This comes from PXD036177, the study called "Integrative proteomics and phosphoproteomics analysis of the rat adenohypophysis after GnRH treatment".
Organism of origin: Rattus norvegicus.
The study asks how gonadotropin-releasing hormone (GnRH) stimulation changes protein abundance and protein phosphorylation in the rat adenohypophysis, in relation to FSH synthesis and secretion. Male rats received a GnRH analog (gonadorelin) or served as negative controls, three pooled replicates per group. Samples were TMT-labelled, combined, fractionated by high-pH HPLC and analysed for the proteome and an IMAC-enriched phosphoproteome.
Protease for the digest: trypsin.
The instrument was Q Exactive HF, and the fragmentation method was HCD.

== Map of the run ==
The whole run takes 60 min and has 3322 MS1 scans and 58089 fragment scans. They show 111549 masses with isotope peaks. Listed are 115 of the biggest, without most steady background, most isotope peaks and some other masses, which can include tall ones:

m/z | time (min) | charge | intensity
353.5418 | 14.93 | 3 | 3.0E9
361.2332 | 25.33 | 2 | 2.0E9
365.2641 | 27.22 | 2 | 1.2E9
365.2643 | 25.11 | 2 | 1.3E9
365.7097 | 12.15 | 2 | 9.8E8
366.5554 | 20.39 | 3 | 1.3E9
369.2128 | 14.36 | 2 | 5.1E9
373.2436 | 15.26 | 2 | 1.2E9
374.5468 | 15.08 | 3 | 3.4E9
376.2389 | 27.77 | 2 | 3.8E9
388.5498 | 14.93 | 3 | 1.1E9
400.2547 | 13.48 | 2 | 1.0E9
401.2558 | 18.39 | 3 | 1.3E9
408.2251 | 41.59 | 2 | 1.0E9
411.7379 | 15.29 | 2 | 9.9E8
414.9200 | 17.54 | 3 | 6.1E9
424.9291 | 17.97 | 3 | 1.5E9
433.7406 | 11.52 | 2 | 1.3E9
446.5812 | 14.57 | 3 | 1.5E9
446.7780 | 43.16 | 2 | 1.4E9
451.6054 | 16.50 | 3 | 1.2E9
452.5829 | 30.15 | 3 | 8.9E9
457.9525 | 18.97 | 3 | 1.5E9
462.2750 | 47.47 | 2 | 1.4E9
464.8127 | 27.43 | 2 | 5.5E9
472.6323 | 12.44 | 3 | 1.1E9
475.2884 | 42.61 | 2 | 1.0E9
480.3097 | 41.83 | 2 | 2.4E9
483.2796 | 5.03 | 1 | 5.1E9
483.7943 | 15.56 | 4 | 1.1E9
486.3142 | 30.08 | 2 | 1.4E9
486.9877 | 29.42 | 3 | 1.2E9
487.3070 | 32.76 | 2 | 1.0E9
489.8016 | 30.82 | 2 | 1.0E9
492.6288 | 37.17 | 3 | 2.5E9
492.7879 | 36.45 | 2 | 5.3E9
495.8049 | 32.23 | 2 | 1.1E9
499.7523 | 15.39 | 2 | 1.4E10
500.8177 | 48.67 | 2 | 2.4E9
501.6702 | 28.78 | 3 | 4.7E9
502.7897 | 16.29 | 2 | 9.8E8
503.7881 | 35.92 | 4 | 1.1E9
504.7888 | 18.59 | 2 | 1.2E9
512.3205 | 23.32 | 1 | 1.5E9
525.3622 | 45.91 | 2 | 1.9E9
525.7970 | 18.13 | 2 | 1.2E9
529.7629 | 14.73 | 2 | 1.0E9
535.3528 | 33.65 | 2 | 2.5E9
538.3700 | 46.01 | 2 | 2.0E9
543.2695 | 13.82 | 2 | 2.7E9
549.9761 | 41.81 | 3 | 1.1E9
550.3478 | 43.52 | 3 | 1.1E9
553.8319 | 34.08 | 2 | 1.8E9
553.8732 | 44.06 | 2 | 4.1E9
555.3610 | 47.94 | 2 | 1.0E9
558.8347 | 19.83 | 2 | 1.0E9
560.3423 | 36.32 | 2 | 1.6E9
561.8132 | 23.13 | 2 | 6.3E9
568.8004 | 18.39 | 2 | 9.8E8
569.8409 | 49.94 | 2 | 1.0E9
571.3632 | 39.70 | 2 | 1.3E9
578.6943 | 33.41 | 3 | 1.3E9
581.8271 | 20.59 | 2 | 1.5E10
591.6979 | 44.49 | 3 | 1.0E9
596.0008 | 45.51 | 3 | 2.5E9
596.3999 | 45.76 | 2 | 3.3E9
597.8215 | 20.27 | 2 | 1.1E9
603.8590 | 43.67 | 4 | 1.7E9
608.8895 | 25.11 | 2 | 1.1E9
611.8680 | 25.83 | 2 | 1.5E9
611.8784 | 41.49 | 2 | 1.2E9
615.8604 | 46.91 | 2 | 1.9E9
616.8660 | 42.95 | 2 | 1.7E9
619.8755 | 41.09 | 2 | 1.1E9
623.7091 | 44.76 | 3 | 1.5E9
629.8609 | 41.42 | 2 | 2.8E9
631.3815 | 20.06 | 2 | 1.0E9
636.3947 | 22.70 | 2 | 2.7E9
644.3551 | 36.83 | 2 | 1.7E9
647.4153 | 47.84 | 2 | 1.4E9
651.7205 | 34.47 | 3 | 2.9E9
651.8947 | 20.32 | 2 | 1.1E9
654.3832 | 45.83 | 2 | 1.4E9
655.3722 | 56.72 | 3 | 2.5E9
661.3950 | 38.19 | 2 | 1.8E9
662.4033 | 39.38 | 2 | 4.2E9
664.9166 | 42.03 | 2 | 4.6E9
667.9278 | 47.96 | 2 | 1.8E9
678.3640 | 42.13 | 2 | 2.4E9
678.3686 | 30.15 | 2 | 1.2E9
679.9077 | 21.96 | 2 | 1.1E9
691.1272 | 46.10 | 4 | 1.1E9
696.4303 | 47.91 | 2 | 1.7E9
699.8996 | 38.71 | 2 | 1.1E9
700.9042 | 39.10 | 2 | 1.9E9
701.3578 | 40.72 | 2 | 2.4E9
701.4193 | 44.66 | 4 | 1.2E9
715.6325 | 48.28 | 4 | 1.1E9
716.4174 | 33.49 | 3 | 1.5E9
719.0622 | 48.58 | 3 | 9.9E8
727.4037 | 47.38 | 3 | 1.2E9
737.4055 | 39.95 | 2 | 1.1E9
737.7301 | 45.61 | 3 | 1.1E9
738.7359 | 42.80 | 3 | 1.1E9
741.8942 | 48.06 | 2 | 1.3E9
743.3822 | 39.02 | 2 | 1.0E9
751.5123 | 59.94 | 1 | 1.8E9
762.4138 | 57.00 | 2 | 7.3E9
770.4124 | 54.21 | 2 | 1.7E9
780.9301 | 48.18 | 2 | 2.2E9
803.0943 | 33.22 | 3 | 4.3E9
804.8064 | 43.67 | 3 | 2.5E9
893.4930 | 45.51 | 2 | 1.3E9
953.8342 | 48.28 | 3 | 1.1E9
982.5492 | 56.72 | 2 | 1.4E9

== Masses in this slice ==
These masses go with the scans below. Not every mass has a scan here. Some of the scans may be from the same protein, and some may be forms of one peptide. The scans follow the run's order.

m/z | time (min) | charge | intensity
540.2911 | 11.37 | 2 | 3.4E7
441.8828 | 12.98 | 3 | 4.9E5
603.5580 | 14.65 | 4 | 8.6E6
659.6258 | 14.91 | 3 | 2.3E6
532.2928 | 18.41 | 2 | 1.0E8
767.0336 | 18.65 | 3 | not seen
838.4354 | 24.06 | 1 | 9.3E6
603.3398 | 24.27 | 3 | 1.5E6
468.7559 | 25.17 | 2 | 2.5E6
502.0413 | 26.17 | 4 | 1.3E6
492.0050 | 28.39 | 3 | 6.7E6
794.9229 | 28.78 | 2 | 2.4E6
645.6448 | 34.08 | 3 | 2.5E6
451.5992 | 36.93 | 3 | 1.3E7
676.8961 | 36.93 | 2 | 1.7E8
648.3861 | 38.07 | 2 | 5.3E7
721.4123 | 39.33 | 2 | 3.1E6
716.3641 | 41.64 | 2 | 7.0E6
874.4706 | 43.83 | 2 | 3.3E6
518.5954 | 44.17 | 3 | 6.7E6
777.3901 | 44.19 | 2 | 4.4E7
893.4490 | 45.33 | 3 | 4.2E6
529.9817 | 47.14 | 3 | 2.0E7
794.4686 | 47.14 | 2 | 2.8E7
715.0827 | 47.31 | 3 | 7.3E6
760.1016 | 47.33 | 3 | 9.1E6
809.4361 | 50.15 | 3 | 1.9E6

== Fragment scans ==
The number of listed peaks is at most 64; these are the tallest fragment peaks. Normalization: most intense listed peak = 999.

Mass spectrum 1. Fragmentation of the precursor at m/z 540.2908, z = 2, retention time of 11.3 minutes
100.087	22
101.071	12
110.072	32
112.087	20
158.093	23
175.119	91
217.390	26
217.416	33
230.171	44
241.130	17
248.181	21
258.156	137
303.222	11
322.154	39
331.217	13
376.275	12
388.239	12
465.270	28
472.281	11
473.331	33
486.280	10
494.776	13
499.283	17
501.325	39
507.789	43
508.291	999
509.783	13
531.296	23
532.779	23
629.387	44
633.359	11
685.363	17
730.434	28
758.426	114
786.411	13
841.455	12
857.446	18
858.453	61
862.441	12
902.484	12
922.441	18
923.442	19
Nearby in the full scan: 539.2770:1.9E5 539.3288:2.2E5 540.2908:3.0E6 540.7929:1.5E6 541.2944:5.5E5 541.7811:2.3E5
Interpretation: (+229.16)-TGIQEM(+15.99)R
Reliability: confident, 99%
Competing matches: n/a
Labelled peaks:
  175.119 y1
  322.154 y2
  331.217 b1
  388.239 b2
  501.325 b3
  629.387 b4
  758.426 b5
  158.093 y1-NH3
  258.156 y2-CH4SO
  685.363 y6-CH4SO
  303.222 a1
  473.331 a3
  730.434 a5
  508.291 precursor-CH4SO²⁺
  101.071 imm Q
  112.087 imm R-NH3
  230.171 intact tag

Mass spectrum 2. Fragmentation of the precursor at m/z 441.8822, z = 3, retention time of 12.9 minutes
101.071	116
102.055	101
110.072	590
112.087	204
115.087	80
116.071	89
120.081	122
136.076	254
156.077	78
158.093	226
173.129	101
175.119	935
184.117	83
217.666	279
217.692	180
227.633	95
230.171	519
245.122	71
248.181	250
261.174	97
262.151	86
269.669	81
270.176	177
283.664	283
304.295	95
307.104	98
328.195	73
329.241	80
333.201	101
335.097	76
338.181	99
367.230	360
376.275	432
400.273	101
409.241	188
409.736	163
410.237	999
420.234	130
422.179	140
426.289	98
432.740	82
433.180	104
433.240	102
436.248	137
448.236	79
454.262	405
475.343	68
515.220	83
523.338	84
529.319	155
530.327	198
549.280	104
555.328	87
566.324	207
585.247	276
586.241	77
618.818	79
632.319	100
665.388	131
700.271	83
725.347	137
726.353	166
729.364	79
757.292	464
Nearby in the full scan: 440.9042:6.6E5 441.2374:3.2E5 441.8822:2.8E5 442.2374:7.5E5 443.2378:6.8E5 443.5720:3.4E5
Interpretation: (+229.16)-HSIGDYC(+57.02)SR
Reliability: confident, 99%
Competing matches: n/a
Labelled peaks:
  175.119 y1
  262.151 y2
  422.179 y3
  585.247 y4
  700.271 y5
  757.292 y6
  367.230 b1
  184.117 b1²⁺
  454.262 b2
  227.633 b2²⁺
  158.093 y1-NH3
  245.122 y2-NH3
  436.248 b2-H2O
  110.072 imm H
  112.087 imm R-NH3
  136.076 imm Y
  230.171 intact tag

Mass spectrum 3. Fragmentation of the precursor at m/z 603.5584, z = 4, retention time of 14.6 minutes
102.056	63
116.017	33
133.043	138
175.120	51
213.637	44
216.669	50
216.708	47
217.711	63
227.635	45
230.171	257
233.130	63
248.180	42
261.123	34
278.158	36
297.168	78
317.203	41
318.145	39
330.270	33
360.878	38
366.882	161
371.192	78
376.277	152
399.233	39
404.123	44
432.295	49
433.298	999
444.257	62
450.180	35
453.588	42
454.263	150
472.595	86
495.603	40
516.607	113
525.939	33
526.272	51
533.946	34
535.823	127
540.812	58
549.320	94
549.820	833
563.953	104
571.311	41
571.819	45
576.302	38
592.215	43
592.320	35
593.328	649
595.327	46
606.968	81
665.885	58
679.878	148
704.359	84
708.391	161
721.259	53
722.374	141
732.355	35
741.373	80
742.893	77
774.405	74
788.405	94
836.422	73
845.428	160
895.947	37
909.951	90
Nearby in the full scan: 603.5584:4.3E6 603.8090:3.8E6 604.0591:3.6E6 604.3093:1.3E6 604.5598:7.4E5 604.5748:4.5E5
Interpretation: (+229.16)-SHTGEK(+229.16)PYGC(+57.02)NEC(+57.02)GK(+229.16)
Reliability: confident, 99%
Competing matches: n/a
Labelled peaks:
  376.277 y1
  433.298 y2
  593.328 y3
  297.168 y3²⁺
  722.374 y4
  836.422 y5
  317.203 b1
  454.263 b2
  227.635 b2²⁺
  278.158 b3²⁺
  741.373 b5
  371.192 b5²⁺
  549.820 b6²⁺
  366.882 b6³⁺
  399.233 b7³⁺
  679.878 b8²⁺
  453.588 b8³⁺
  708.391 b9²⁺
  472.595 b9³⁺
  788.405 b10²⁺
  525.939 b10³⁺
  845.428 b11²⁺
  563.953 b11³⁺
  909.951 b12²⁺
  606.968 b12³⁺
  576.302 y3-NH3
  704.359 y4-H2O
  540.812 b6-H2O²⁺
  233.130 internal-PY-CO
  261.123 internal-PY
  318.145 internal-PYG
  404.123 internal-C(+57.02)NE
  721.259 internal-PYGC(+57.02)NE
  102.056 imm E
  133.043 imm C(cam)
  230.171 intact tag
  526.272 b10³⁺ 13C

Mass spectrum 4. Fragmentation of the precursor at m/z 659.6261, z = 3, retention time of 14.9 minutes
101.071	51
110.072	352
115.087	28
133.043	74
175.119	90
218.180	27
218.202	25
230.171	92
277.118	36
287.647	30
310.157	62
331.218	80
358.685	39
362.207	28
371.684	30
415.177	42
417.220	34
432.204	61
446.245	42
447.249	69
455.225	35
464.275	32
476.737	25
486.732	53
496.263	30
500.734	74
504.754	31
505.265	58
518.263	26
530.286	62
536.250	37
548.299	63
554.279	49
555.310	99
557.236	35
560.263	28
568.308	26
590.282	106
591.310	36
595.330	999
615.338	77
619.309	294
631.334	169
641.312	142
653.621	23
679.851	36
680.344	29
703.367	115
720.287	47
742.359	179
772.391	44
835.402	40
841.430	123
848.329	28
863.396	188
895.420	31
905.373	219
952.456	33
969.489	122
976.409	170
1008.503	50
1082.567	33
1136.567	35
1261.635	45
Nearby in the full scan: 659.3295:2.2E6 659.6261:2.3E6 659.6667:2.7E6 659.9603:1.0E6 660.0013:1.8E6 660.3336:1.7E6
Interpretation: (+229.16)-C(+57.02)AELC(+57.02)HAGQC(+57.02)QPC(+57.02)R as its M+1 isotope
Reliability: confident, 99%
Competing matches: n/a
Labelled peaks:
  175.119 y1
  432.204 y3
  560.263 y4
  720.287 y5
  905.373 y7
  976.409 y8
  557.236 y9²⁺
  590.282 b3
  703.367 b4
  863.396 b5
  500.734 b6²⁺
  536.250 b7²⁺
  415.177 y3-NH3
  362.207 a1
  835.402 a5
  653.621 precursor-NH3³⁺
  101.071 imm Q
  110.072 imm H
  133.043 imm C(cam)
  230.171 intact tag

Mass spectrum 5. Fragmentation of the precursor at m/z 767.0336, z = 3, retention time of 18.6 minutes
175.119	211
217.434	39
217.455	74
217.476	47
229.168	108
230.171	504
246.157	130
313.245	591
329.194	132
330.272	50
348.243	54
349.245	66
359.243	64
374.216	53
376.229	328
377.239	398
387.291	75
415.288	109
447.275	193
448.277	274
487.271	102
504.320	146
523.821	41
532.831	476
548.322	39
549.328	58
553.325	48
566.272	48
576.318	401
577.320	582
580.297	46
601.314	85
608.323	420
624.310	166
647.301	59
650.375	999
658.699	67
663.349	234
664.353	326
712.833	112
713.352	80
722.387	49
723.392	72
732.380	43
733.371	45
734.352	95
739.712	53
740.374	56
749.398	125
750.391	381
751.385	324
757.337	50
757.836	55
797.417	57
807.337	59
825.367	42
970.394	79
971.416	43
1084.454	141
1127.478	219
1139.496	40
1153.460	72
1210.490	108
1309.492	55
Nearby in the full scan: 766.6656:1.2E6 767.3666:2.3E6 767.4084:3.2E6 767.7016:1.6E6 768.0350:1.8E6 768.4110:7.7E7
Interpretation: (+229.16)-EQC(+57.02)C(+57.02)YNC(+47.98)GK(+229.16)PGHLAR
Reliability: fairly confident, 90%
Competing matches: n/a
Labelled peaks:
  175.119 y1
  246.157 y2
  359.243 y3
  553.325 y5
  650.375 y6
  504.320 y7²⁺
  532.831 y8²⁺
  608.323 y9²⁺
  487.271 b2
  647.301 b3
  807.337 b4
  970.394 b5
  1084.454 b6
  825.367 b9²⁺
  230.171 intact tag

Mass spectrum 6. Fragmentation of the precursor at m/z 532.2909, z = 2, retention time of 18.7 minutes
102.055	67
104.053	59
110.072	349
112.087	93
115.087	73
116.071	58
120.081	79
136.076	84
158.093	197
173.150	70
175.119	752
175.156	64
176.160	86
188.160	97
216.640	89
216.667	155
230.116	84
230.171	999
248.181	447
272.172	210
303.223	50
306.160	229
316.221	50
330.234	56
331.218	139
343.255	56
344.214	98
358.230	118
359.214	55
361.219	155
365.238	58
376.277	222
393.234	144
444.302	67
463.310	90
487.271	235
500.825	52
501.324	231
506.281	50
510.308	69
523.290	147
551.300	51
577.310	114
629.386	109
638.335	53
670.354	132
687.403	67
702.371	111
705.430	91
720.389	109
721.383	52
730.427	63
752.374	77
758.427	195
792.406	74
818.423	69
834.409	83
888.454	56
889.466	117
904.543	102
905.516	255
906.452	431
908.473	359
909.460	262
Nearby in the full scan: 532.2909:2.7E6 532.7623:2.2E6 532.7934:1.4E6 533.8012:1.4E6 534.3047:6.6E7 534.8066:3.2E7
Relative to scan 1, the neutral mass is about 16.00 Da lighter. Shared peaks include scan 1's b1, b3, b4, b5 and y1. Shifted by that mass: that scan's y2 to 306.160.
Interpretation: (+229.16)-TGIQEMR
Reliability: fairly confident, 95%
Competing matches: n/a
Labelled peaks:
  175.119 y1
  306.160 y2
  331.218 b1
  501.324 b3
  629.386 b4
  758.427 b5
  889.466 b6
  158.093 y1-NH3
  303.223 a1
  730.427 a5
  523.290 precursor-H2O²⁺
  102.055 imm E
  104.053 imm M
  112.087 imm R-NH3
  230.171 intact tag

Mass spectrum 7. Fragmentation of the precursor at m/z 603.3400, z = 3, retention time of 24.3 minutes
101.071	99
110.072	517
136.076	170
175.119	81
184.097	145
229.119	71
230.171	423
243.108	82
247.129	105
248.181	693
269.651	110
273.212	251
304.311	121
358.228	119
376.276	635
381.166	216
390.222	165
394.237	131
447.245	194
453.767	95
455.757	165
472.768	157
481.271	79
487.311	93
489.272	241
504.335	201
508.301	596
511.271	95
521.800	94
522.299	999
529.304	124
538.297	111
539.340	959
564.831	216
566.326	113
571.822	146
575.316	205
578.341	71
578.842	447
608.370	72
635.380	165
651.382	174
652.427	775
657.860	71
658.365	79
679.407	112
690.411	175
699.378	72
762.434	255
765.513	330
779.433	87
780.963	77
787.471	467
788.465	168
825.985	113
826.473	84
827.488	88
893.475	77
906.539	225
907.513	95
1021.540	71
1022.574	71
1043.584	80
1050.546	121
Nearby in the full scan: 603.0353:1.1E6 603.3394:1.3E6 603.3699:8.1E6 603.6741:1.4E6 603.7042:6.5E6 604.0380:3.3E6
Interpretation: (+229.16)-NHGLQNQPWQK(+229.16)
Reliability: confident, 99%
Competing matches: n/a
Labelled peaks:
  376.276 y1
  504.335 y2
  690.411 y3
  787.471 y4
  394.237 y4²⁺
  481.271 b2
  538.297 b3
  269.651 b3²⁺
  651.382 b4
  779.433 b5
  390.222 b5²⁺
  893.475 b6
  447.245 b6²⁺
  1021.540 b7
  511.271 b7²⁺
  487.311 y2-NH3
  101.071 imm Q
  110.072 imm H
  230.171 intact tag

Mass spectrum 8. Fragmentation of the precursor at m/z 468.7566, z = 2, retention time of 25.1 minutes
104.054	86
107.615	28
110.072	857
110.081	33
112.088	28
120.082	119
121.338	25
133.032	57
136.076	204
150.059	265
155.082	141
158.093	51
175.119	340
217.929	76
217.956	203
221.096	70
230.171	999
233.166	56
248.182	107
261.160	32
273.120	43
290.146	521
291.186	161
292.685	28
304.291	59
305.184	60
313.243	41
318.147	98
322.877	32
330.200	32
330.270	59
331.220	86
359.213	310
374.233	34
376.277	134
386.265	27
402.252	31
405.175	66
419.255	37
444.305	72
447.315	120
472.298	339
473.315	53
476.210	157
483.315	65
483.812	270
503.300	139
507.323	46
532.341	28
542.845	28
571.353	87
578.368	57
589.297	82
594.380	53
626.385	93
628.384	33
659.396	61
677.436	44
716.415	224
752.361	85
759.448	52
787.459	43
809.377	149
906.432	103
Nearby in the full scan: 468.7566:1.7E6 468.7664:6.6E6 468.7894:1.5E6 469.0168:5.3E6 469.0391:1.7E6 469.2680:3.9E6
Interpretation: (+229.16)-TATVGGAM
Reliability: leaning, 80%
Competing matches: n/a
Labelled peaks:
  150.059 y1
  221.096 y2
  331.220 b1
  402.252 b2
  503.300 b3
  659.396 b5
  716.415 b6
  787.459 b7
  104.054 imm M
  230.171 intact tag

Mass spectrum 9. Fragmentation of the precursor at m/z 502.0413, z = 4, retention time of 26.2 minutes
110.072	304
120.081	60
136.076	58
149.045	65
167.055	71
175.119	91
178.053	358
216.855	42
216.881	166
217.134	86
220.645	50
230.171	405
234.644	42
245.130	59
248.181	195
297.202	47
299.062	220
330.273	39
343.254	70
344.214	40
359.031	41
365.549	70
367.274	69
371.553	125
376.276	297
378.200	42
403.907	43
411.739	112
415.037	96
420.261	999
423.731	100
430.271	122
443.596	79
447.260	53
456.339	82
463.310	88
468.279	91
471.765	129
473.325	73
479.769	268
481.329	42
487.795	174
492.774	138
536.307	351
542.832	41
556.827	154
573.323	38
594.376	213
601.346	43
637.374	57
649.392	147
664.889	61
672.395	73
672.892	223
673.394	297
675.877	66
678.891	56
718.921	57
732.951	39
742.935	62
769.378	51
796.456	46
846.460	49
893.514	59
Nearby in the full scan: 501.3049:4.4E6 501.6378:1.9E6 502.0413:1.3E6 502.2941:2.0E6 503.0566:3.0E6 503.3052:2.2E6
Interpretation: (+229.16)-THTGEK(+229.16)PFIC(+57.02)K(+229.16)
Reliability: fairly confident, 90%
Competing matches: n/a
Labelled peaks:
  376.276 y1
  536.307 y2
  649.392 y3
  796.456 y4
  893.514 y5
  447.260 y5²⁺
  718.921 y8²⁺
  468.279 b2
  234.644 b2²⁺
  378.200 b5²⁺
  556.827 b6²⁺
  371.553 b6³⁺
  403.907 b7³⁺
  678.891 b8²⁺
  110.072 imm H
  120.081 imm F
  230.171 intact tag

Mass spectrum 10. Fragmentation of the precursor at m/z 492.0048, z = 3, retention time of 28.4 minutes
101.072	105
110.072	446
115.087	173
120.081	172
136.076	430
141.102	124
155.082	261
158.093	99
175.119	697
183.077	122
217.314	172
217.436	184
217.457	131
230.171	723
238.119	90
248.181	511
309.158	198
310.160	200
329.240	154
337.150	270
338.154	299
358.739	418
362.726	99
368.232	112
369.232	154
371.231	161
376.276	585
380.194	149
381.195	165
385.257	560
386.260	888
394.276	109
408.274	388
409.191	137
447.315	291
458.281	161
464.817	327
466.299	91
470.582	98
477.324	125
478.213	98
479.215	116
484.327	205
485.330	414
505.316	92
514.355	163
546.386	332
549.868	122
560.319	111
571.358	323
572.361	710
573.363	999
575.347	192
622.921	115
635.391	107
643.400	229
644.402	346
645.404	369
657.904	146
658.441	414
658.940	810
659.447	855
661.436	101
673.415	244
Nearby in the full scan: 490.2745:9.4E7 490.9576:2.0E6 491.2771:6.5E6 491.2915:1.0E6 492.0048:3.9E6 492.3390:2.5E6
Interpretation: (+229.16)-K(+229.16)EVIVAK(+229.16)
Reliability: fairly confident, 90%
Competing matches: n/a
Labelled peaks:
  376.276 y1
  447.315 y2
  546.386 y3
  358.739 b2²⁺
  408.274 b3²⁺
  464.817 b4²⁺
  514.355 b5²⁺
  549.868 b6²⁺
  230.171 intact tag

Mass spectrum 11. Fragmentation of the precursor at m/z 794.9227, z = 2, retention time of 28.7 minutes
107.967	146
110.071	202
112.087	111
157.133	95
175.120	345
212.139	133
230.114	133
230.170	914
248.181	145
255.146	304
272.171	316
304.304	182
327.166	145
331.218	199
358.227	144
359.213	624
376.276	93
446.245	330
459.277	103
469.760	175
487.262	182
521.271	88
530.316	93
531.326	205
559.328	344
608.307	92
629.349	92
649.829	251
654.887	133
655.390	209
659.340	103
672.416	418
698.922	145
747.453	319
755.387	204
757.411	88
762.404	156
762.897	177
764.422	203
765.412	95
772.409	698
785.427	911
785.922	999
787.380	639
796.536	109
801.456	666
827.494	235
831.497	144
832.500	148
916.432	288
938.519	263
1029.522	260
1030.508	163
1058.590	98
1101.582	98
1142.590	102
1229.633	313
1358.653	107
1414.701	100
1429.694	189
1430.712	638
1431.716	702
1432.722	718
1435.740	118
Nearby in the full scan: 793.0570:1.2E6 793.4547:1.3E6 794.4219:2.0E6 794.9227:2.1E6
Interpretation: (+229.16)-ESLLEHYGGTPR as its M+1 isotope
Reliability: confident, 99%
Competing matches: n/a
Labelled peaks:
  175.120 y1
  272.171 y2
  487.262 y5
  787.380 y7
  916.432 y8
  1029.522 y9
  1142.590 y10
  1229.633 y11
  359.213 b1
  446.245 b2
  559.328 b3
  672.416 b4
  801.456 b5
  938.519 b6
  469.760 b6²⁺
  1101.582 b7
  608.307 b9²⁺
  255.146 y2-NH3
  649.829 b10-H2O²⁺
  331.218 a1
  531.326 a3
  785.427 precursor-H2O²⁺
  785.922 precursor-NH3²⁺
  110.071 imm H
  112.087 imm R-NH3
  230.170 intact tag

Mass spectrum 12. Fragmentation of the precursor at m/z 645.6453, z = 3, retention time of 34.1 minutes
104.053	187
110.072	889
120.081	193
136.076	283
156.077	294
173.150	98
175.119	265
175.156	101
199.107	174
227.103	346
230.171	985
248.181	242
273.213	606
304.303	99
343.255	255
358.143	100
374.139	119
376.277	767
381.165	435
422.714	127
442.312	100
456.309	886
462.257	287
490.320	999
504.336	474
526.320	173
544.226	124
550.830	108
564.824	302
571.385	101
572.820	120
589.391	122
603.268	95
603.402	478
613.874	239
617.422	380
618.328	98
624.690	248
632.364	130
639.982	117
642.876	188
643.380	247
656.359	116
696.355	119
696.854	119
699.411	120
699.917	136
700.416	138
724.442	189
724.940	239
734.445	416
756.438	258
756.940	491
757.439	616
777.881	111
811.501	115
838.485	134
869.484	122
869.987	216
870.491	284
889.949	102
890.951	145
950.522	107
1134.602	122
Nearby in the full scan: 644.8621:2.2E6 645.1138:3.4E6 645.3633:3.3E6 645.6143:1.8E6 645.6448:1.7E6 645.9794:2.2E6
Interpretation: (+229.16)-C(+47.98)YSC(+57.02)GEFGHIQK(+229.16)
Reliability: fairly confident, 90%
Competing matches: n/a
Labelled peaks:
  376.277 y1
  504.336 y2
  617.422 y3
  811.501 y5
  572.820 y8²⁺
  696.355 y10²⁺
  777.881 y11²⁺
  381.165 b1
  544.226 b2
  603.268 a3
  110.072 imm H
  120.081 imm F
  136.076 imm Y
  230.171 intact tag
  696.854 y10²⁺ 13C

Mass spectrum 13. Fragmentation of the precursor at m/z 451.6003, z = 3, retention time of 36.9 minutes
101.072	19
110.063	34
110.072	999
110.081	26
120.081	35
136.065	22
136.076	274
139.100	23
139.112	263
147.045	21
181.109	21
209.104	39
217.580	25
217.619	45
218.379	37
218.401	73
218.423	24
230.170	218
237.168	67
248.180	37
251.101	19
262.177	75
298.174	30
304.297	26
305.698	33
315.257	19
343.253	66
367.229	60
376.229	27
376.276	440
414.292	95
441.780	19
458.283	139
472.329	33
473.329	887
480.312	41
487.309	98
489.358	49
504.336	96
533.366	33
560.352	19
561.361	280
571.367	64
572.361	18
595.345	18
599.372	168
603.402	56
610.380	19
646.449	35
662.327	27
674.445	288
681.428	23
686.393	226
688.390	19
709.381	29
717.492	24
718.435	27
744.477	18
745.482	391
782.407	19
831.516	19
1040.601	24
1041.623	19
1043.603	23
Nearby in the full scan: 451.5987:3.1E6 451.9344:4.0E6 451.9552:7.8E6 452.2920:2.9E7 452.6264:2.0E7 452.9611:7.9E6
Interpretation: (+229.16)-IDIDYQK(+229.16)
Reliability: confident, 98%
Competing matches: n/a
Labelled peaks:
  376.276 y1
  504.336 y2
  343.253 b1
  458.283 b2
  571.367 b3
  686.393 b4
  487.309 y2-NH3
  315.257 a1
  101.072 imm Q
  136.076 imm Y
  230.170 intact tag
Probable co-eluting peptide: (+229.16)-LAFIAHPK(+229.16) (3+, m/z 452.29): b2 414.292, y2 473.329, b3 561.361, b4 674.445, y4 681.428, b5 745.482

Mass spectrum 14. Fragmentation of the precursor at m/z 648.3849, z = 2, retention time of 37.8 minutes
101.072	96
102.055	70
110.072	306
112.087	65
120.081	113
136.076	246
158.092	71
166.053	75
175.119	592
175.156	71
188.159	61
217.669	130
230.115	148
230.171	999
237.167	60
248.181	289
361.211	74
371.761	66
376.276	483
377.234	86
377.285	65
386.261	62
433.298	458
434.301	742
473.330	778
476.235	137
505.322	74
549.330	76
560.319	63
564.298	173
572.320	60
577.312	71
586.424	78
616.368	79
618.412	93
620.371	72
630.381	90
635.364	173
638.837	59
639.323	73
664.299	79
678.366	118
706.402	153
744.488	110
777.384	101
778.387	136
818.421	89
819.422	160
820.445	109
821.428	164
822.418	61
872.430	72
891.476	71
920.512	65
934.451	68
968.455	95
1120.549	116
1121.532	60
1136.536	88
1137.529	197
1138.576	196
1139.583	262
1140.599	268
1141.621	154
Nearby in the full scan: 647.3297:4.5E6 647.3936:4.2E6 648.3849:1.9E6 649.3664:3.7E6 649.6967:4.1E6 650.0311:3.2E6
Interpretation: (+229.16)-FVSDIEK(+229.16)
Reliability: fairly confident, 85%
Competing matches: n/a
Labelled peaks:
  376.276 y1
  505.322 y2
  618.412 y3
  820.445 y5
  377.234 b1
  678.366 b4
  102.055 imm E
  120.081 imm F
  230.171 intact tag

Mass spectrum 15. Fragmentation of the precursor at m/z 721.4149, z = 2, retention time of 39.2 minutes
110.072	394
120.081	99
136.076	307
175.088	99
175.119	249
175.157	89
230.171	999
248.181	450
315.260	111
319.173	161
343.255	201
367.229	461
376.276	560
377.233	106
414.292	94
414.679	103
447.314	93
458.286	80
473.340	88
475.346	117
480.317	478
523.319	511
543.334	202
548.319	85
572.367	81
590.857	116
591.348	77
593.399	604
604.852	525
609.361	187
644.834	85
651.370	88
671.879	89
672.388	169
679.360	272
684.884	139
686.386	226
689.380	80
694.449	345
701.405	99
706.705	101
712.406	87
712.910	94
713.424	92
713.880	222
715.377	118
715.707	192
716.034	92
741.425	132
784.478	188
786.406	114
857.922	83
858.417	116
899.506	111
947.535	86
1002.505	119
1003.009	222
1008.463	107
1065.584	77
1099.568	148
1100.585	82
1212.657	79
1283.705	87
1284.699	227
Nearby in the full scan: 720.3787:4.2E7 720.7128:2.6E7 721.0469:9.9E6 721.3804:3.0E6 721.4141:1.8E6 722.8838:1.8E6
Interpretation: (+229.16)-LAEIGAPIQ(+0.98)GSR
Reliability: leaning, 75%
Competing matches: n/a
Labelled peaks:
  175.119 y1
  319.173 y3
  786.406 y8
  1099.568 y11
  343.255 b1
  414.292 b2
  543.334 b3
  784.478 b6
  315.260 a1
  712.406 precursor-H2O²⁺
  230.171 intact tag
  712.910 precursor-H2O²⁺ 13C

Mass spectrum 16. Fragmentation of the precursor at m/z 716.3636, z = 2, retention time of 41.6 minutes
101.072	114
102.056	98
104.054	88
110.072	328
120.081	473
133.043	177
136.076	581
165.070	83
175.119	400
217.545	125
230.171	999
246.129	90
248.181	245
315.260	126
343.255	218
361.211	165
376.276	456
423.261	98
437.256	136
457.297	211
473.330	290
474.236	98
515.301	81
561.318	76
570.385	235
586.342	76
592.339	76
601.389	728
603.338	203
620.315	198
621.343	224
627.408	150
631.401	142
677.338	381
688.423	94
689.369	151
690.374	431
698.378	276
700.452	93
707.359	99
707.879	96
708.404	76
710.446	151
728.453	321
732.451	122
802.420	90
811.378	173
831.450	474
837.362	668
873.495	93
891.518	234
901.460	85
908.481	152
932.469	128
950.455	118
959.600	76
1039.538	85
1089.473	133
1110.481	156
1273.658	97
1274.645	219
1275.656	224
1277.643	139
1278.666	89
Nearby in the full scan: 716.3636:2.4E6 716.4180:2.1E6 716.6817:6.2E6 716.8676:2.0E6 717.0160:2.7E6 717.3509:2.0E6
Interpretation: (+229.16)-IYDMSTVMSR
Reliability: tentative, 45%
Competing matches: n/a
Labelled peaks:
  175.119 y1
  811.378 y7
  1089.473 y9
  343.255 b1
  621.343 b3
  1039.538 b7
  603.338 b3-H2O
  315.260 a1
  707.359 precursor-H2O²⁺
  104.054 imm M
  136.076 imm Y
  230.171 intact tag

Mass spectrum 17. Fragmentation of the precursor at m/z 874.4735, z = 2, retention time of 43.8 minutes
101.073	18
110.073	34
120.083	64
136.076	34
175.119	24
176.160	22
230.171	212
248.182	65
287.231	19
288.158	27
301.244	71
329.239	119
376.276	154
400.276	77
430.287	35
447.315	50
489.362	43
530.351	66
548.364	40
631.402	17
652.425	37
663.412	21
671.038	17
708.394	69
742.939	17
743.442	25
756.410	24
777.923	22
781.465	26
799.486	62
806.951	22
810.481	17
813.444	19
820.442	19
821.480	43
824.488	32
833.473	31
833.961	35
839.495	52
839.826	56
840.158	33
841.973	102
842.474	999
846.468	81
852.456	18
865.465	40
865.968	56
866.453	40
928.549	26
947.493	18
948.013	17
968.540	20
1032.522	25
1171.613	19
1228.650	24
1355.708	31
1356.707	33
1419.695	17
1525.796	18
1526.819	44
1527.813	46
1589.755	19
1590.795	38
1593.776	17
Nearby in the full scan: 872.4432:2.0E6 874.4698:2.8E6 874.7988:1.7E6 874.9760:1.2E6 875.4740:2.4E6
Interpretation: (+229.16)-VTM(+15.99)NEFEYLK(+229.16)
Reliability: confident, 99%
Competing matches: n/a
Labelled peaks:
  376.276 y1
  489.362 y2
  652.425 y3
  781.465 y4
  1171.613 y7
  1419.695 y9
  329.239 b1
  430.287 b2
  1355.708 y9-CH4SO
  756.410 b5-CH4SO
  1032.522 b7-CH4SO
  301.244 a1
  842.474 precursor-CH4SO²⁺
  865.465 precursor-H2O²⁺
  865.968 precursor-NH3²⁺
  120.083 imm F
  136.076 imm Y
  230.171 intact tag
  1356.707 y9-CH4SO 13C

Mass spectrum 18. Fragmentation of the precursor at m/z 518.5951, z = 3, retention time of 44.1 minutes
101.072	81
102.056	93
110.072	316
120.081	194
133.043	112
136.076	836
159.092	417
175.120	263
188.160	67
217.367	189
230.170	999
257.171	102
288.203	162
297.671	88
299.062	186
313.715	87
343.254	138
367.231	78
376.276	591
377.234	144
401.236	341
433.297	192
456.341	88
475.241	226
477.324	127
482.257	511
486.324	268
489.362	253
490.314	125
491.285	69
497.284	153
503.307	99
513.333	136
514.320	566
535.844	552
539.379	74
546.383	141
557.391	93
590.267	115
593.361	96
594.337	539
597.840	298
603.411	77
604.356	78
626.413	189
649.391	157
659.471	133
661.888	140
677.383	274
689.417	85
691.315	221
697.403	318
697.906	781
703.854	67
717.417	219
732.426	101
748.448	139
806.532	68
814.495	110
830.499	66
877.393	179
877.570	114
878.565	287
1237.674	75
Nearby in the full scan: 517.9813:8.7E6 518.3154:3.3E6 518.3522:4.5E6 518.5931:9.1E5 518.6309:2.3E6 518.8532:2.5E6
Interpretation: (+229.16)-GNLYWTDWNR
Reliability: confident, 99%
Competing matches: n/a
Labelled peaks:
  175.120 y1
  475.241 y3
  590.267 y4
  691.315 y5
  877.393 y6
  401.236 b2
  514.320 b3
  677.383 b4
  486.324 a3
  649.391 a4
  136.076 imm Y
  159.092 imm W
  230.170 intact tag
Probable co-eluting peptide: (+229.16)-LLTC(+57.02)IEPPQPR (3+, m/z 518.30): b2 456.341, y4 497.284, y5 594.337, b4 717.417, b5 830.499

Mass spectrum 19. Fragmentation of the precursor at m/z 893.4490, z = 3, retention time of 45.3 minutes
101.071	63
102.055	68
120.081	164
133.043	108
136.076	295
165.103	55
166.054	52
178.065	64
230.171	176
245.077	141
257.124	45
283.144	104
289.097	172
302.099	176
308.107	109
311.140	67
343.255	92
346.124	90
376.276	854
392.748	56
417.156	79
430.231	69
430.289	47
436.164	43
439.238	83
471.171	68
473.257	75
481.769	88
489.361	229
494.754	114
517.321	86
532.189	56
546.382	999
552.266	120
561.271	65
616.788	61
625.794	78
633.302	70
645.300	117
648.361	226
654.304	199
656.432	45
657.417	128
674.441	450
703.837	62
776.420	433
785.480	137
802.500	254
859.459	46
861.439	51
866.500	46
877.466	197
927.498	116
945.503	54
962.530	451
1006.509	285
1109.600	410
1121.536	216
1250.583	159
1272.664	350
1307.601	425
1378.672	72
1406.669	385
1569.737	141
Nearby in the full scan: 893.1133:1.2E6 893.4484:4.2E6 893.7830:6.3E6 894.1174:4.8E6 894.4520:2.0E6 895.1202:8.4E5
Interpretation: (+229.16)-ISSMQTEDEGVYFC(+57.02)QQGLK(+229.16)
Reliability: confident, 99%
Competing matches: n/a
Labelled peaks:
  376.276 y1
  489.361 y2
  546.382 y3
  674.441 y4
  802.500 y5
  962.530 y6
  481.769 y6²⁺
  1109.600 y7
  1272.664 y8
  343.255 b1
  430.289 b2
  517.321 b3
  648.361 b4
  776.420 b5
  877.466 b6
  1006.509 b7
  1121.536 b8
  1250.583 b9
  1307.601 b10
  1406.669 b11
  1569.737 b12
  656.432 y4-H2O
  657.417 y4-NH3
  785.480 y5-NH3
  945.503 y6-NH3
  473.257 y6-NH3²⁺
  859.459 b6-H2O
  1378.672 a11
  245.077 internal-ED
  257.124 internal-QQ
  283.144 internal-YF-CO
  289.097 internal-C(+57.02)Q
  302.099 internal-DEG
  308.107 internal-FC(+57.02)
  311.140 internal-YF
  346.124 internal-TED
  417.156 internal-C(+57.02)QQ
  436.164 internal-FC(+57.02)Q
  471.171 internal-YFC(+57.02)
  101.071 imm Q
  102.055 imm E
  120.081 imm F
  133.043 imm C(cam)
  136.076 imm Y
  230.171 intact tag

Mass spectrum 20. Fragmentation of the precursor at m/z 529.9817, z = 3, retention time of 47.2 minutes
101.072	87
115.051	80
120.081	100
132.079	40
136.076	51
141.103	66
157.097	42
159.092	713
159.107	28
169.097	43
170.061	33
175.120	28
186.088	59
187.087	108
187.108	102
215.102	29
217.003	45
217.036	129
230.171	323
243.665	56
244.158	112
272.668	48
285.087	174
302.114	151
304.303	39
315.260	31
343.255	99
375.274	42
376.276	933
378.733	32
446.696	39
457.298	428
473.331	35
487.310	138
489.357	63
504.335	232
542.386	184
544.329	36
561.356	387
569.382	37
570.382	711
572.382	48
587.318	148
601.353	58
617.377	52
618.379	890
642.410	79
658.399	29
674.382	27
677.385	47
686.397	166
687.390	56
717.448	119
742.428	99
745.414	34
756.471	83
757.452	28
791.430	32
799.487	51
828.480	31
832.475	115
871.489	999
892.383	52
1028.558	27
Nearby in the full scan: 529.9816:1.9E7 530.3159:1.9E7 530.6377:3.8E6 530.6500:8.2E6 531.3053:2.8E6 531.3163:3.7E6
Interpretation: (+229.16)-LNIWDVGGQK(+229.16)
Reliability: confident, 99%
Competing matches: n/a
Labelled peaks:
  376.276 y1
  504.335 y2
  561.356 y3
  618.379 y4
  717.448 y5
  832.475 y6
  343.255 b1
  457.298 b2
  570.382 b3
  871.489 b5
  487.310 y2-NH3
  244.158 y2-NH3²⁺
  544.329 y3-NH3
  272.668 y3-NH3²⁺
  601.353 y4-NH3
  315.260 a1
  542.386 a3
  115.051 internal-GG
  157.097 internal-VG
  186.088 internal-GQ
  187.108 internal-DV-CO
  215.102 internal-DV
  302.114 internal-WD
  101.072 imm Q
  159.092 imm W
  230.171 intact tag

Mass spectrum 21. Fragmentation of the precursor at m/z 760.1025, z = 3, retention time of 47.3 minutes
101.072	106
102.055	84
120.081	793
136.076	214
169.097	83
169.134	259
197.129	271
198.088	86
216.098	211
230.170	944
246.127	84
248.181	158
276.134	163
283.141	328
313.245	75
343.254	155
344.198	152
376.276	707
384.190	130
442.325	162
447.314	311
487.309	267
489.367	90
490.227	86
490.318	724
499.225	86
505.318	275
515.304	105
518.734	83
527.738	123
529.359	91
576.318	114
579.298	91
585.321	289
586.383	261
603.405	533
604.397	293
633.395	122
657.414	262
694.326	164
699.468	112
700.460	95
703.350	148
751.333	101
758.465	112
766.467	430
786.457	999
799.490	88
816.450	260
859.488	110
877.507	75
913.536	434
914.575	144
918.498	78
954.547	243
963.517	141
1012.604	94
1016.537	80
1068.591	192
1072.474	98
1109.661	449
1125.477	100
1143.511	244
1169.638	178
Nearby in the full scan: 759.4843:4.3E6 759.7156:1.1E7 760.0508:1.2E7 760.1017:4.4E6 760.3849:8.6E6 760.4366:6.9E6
Interpretation: (+229.16)-IVSQEPANTPVFYLNK(+229.16)
Reliability: confident, 99%
Competing matches: n/a
Labelled peaks:
  376.276 y1
  490.318 y2
  603.405 y3
  766.467 y4
  913.536 y5
  1012.604 y6
  1109.661 y7
  343.254 b1
  442.325 b2
  529.359 b3
  657.414 b4
  786.457 b5
  954.547 b7
  1068.591 b8
  1169.638 b9
  758.465 a5
  169.097 internal-PA
  169.134 internal-PV-CO
  197.129 internal-PV
  198.088 internal-SQ-H2O
  216.098 internal-SQ
  283.141 internal-PAN
  344.198 internal-PVF
  384.190 internal-PANT
  101.072 imm Q
  102.055 imm E
  120.081 imm F
  136.076 imm Y
  230.170 intact tag

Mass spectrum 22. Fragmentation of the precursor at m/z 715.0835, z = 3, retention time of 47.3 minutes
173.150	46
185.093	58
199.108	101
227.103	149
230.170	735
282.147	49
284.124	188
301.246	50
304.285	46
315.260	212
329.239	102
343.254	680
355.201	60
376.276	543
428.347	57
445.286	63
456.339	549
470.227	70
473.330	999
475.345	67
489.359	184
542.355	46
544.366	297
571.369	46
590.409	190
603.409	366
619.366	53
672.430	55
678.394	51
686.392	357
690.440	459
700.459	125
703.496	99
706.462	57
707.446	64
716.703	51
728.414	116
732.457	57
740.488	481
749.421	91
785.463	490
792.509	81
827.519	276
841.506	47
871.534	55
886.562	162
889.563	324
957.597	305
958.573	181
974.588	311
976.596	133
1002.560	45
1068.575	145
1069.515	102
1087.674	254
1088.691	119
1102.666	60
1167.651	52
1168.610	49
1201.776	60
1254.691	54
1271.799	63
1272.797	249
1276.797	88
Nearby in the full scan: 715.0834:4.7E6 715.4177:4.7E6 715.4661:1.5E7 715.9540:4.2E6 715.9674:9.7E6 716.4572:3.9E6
Interpretation: (+229.16)-ILDDVPEGVSPTTTLK(+229.16)
Reliability: confident, 99%
Competing matches: n/a
Labelled peaks:
  376.276 y1
  489.359 y2
  590.409 y3
  792.509 y5
  889.563 y6
  445.286 y6²⁺
  976.596 y7
  343.254 b1
  456.339 b2
  571.369 b3
  686.392 b4
  785.463 b5
  1068.575 b8
  1167.651 b9
  1254.691 b10
  871.534 y6-H2O
  958.573 y7-H2O
  315.260 a1
  428.347 a2
  284.124 internal-PEG
  470.227 internal-PEGVS
  230.170 intact tag

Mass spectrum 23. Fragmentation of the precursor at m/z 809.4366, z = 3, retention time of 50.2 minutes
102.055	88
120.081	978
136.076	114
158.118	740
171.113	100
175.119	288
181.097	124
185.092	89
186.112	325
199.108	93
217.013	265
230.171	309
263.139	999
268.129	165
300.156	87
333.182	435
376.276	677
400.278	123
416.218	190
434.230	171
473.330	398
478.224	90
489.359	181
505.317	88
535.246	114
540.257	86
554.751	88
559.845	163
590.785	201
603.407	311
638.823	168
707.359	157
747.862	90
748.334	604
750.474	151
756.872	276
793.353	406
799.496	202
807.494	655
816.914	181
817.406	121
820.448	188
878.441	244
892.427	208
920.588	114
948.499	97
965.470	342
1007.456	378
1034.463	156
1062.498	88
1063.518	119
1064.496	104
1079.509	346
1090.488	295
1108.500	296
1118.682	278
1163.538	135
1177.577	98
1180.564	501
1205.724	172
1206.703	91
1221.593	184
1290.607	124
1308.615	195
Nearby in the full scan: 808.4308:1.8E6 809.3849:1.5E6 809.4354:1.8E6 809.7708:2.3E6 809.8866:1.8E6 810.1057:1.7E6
Interpretation: (+229.16)-FN(+0.98)GEDVDTISPTLGFNIK(+229.16)
Reliability: fairly confident, 95%
Competing matches: n/a
Labelled peaks:
  376.276 y1
  489.359 y2
  603.407 y3
  750.474 y4
  807.494 y5
  920.588 y6
  1118.682 y8
  559.845 y8²⁺
  1205.724 y9
  793.353 b5
  892.427 b6
  1007.456 b7
  1108.500 b8
  1221.593 b9
  1308.615 b10
  1090.488 b8-H2O
  1290.607 b10-H2O
  102.055 imm E
  120.081 imm F
  230.171 intact tag

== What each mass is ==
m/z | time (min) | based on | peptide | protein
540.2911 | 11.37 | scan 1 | (+229.16)-TGIQEM(+15.99)R | Sf3b2
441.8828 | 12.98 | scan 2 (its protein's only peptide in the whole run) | (+229.16)-HSIGDYC(+57.02)SR | RIKEN cDNA 4933427D14 gene like (A0ABK0M017) (rests on one peptide)
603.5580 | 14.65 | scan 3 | (+229.16)-SHTGEK(+229.16)PYGC(+57.02)NEC(+57.02)GK(+229.16) | Zfp146
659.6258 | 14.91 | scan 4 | (+229.16)-C(+57.02)AELC(+57.02)HAGQC(+57.02)QPC(+57.02)R as its M+1 isotope | Nfx1
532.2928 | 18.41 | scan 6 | (+229.16)-TGIQEMR | Sf3b2
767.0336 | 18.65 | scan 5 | (+229.16)-EQC(+57.02)C(+57.02)YNC(+47.98)GK(+229.16)PGHLAR | Cnbp
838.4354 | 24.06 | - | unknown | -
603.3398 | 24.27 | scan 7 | (+229.16)-NHGLQNQPWQK(+229.16) | Nfx1
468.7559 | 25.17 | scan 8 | (+229.16)-TATVGGAM (uncertain) | Sf3b2, if the peptide is right
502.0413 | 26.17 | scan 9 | (+229.16)-THTGEK(+229.16)PFIC(+57.02)K(+229.16) | Zfp146
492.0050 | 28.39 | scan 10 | (+229.16)-K(+229.16)EVIVAK(+229.16) | Akt1
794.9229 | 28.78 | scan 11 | (+229.16)-ESLLEHYGGTPR as its M+1 isotope | Nid2
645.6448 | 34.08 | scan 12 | (+229.16)-C(+47.98)YSC(+57.02)GEFGHIQK(+229.16) | Cnbp
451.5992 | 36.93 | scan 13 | (+229.16)-IDIDYQK(+229.16) | Sf3b2
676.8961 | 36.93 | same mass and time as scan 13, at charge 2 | (+229.16)-IDIDYQK(+229.16) | Sf3b2
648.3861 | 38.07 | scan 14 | (+229.16)-FVSDIEK(+229.16) | Nfx1
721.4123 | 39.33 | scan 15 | (+229.16)-LAEIGAPIQ(+0.98)GSR (uncertain) | Sf3b2, if the peptide is right
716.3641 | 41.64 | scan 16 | (+229.16)-IYDMSTVMSR (only a guess) | Sf3b2, if the peptide is right
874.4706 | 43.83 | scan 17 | (+229.16)-VTM(+15.99)NEFEYLK(+229.16) | Akt1
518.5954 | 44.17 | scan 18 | (+229.16)-GNLYWTDWNR | Nid2
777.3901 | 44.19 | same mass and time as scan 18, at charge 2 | (+229.16)-GNLYWTDWNR | Nid2
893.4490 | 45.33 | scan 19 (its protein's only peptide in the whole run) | (+229.16)-ISSMQTEDEGVYFC(+57.02)QQGLK(+229.16) | Ig-like domain-containing protein (A0ABK0LQN3) (rests on one peptide)
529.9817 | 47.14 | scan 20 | (+229.16)-LNIWDVGGQK(+229.16) | Arl2
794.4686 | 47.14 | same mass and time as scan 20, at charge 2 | (+229.16)-LNIWDVGGQK(+229.16) | Arl2
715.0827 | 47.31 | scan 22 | (+229.16)-ILDDVPEGVSPTTTLK(+229.16) | Pdcd11
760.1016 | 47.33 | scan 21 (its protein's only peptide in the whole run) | (+229.16)-IVSQEPANTPVFYLNK(+229.16) | Dsg2 (rests on one peptide)
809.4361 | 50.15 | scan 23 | (+229.16)-FN(+0.98)GEDVDTISPTLGFNIK(+229.16) | Arl2

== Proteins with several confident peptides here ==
- Scans 1, 6 and 13: 2 peptides of Splicing factor 3b, subunit 2 (Predicted), isoform CRA_a (Sf3b2, A6HZ38). These scans cover residues 514-520 and 547-553 of its 878 residues. Scans 8, 15 and 16 may belong here too.
- Scans 3 and 9: 2 peptides of Zinc finger protein OZF (Zfp146, A0A8I6GFW5). These scans cover residues 121-131 and 233-247 of its 292 residues.
- Scans 4, 7 and 14: 3 peptides of Nuclear transcription factor, X-box binding 1 (Nfx1, A0ABK0M1C8). These scans cover residues 95-105, 505-518 and 990-996 of its 1128 residues.
- Scans 5 and 12: 2 peptides of CCHC-type zinc finger nucleic acid binding protein (Cnbp, P62634). These scans cover residues 95-109 and 119-130 of its 177 residues.
- Scans 10 and 17: 2 peptides of RAC-alpha serine/threonine-protein kinase (Akt1, P47196). These scans cover residues 145-154 and 183-189 of its 480 residues.
- Scans 11 and 18: 2 peptides of Nidogen-2 (Nid2, B5DFC9). These scans cover residues 1045-1056 and 1262-1271 of its 1396 residues.
- Scans 20 and 23: 2 peptides of ADP-ribosylation factor-like protein 2 (Arl2, O08697). These scans cover residues 36-53 and 62-71 of its 184 residues.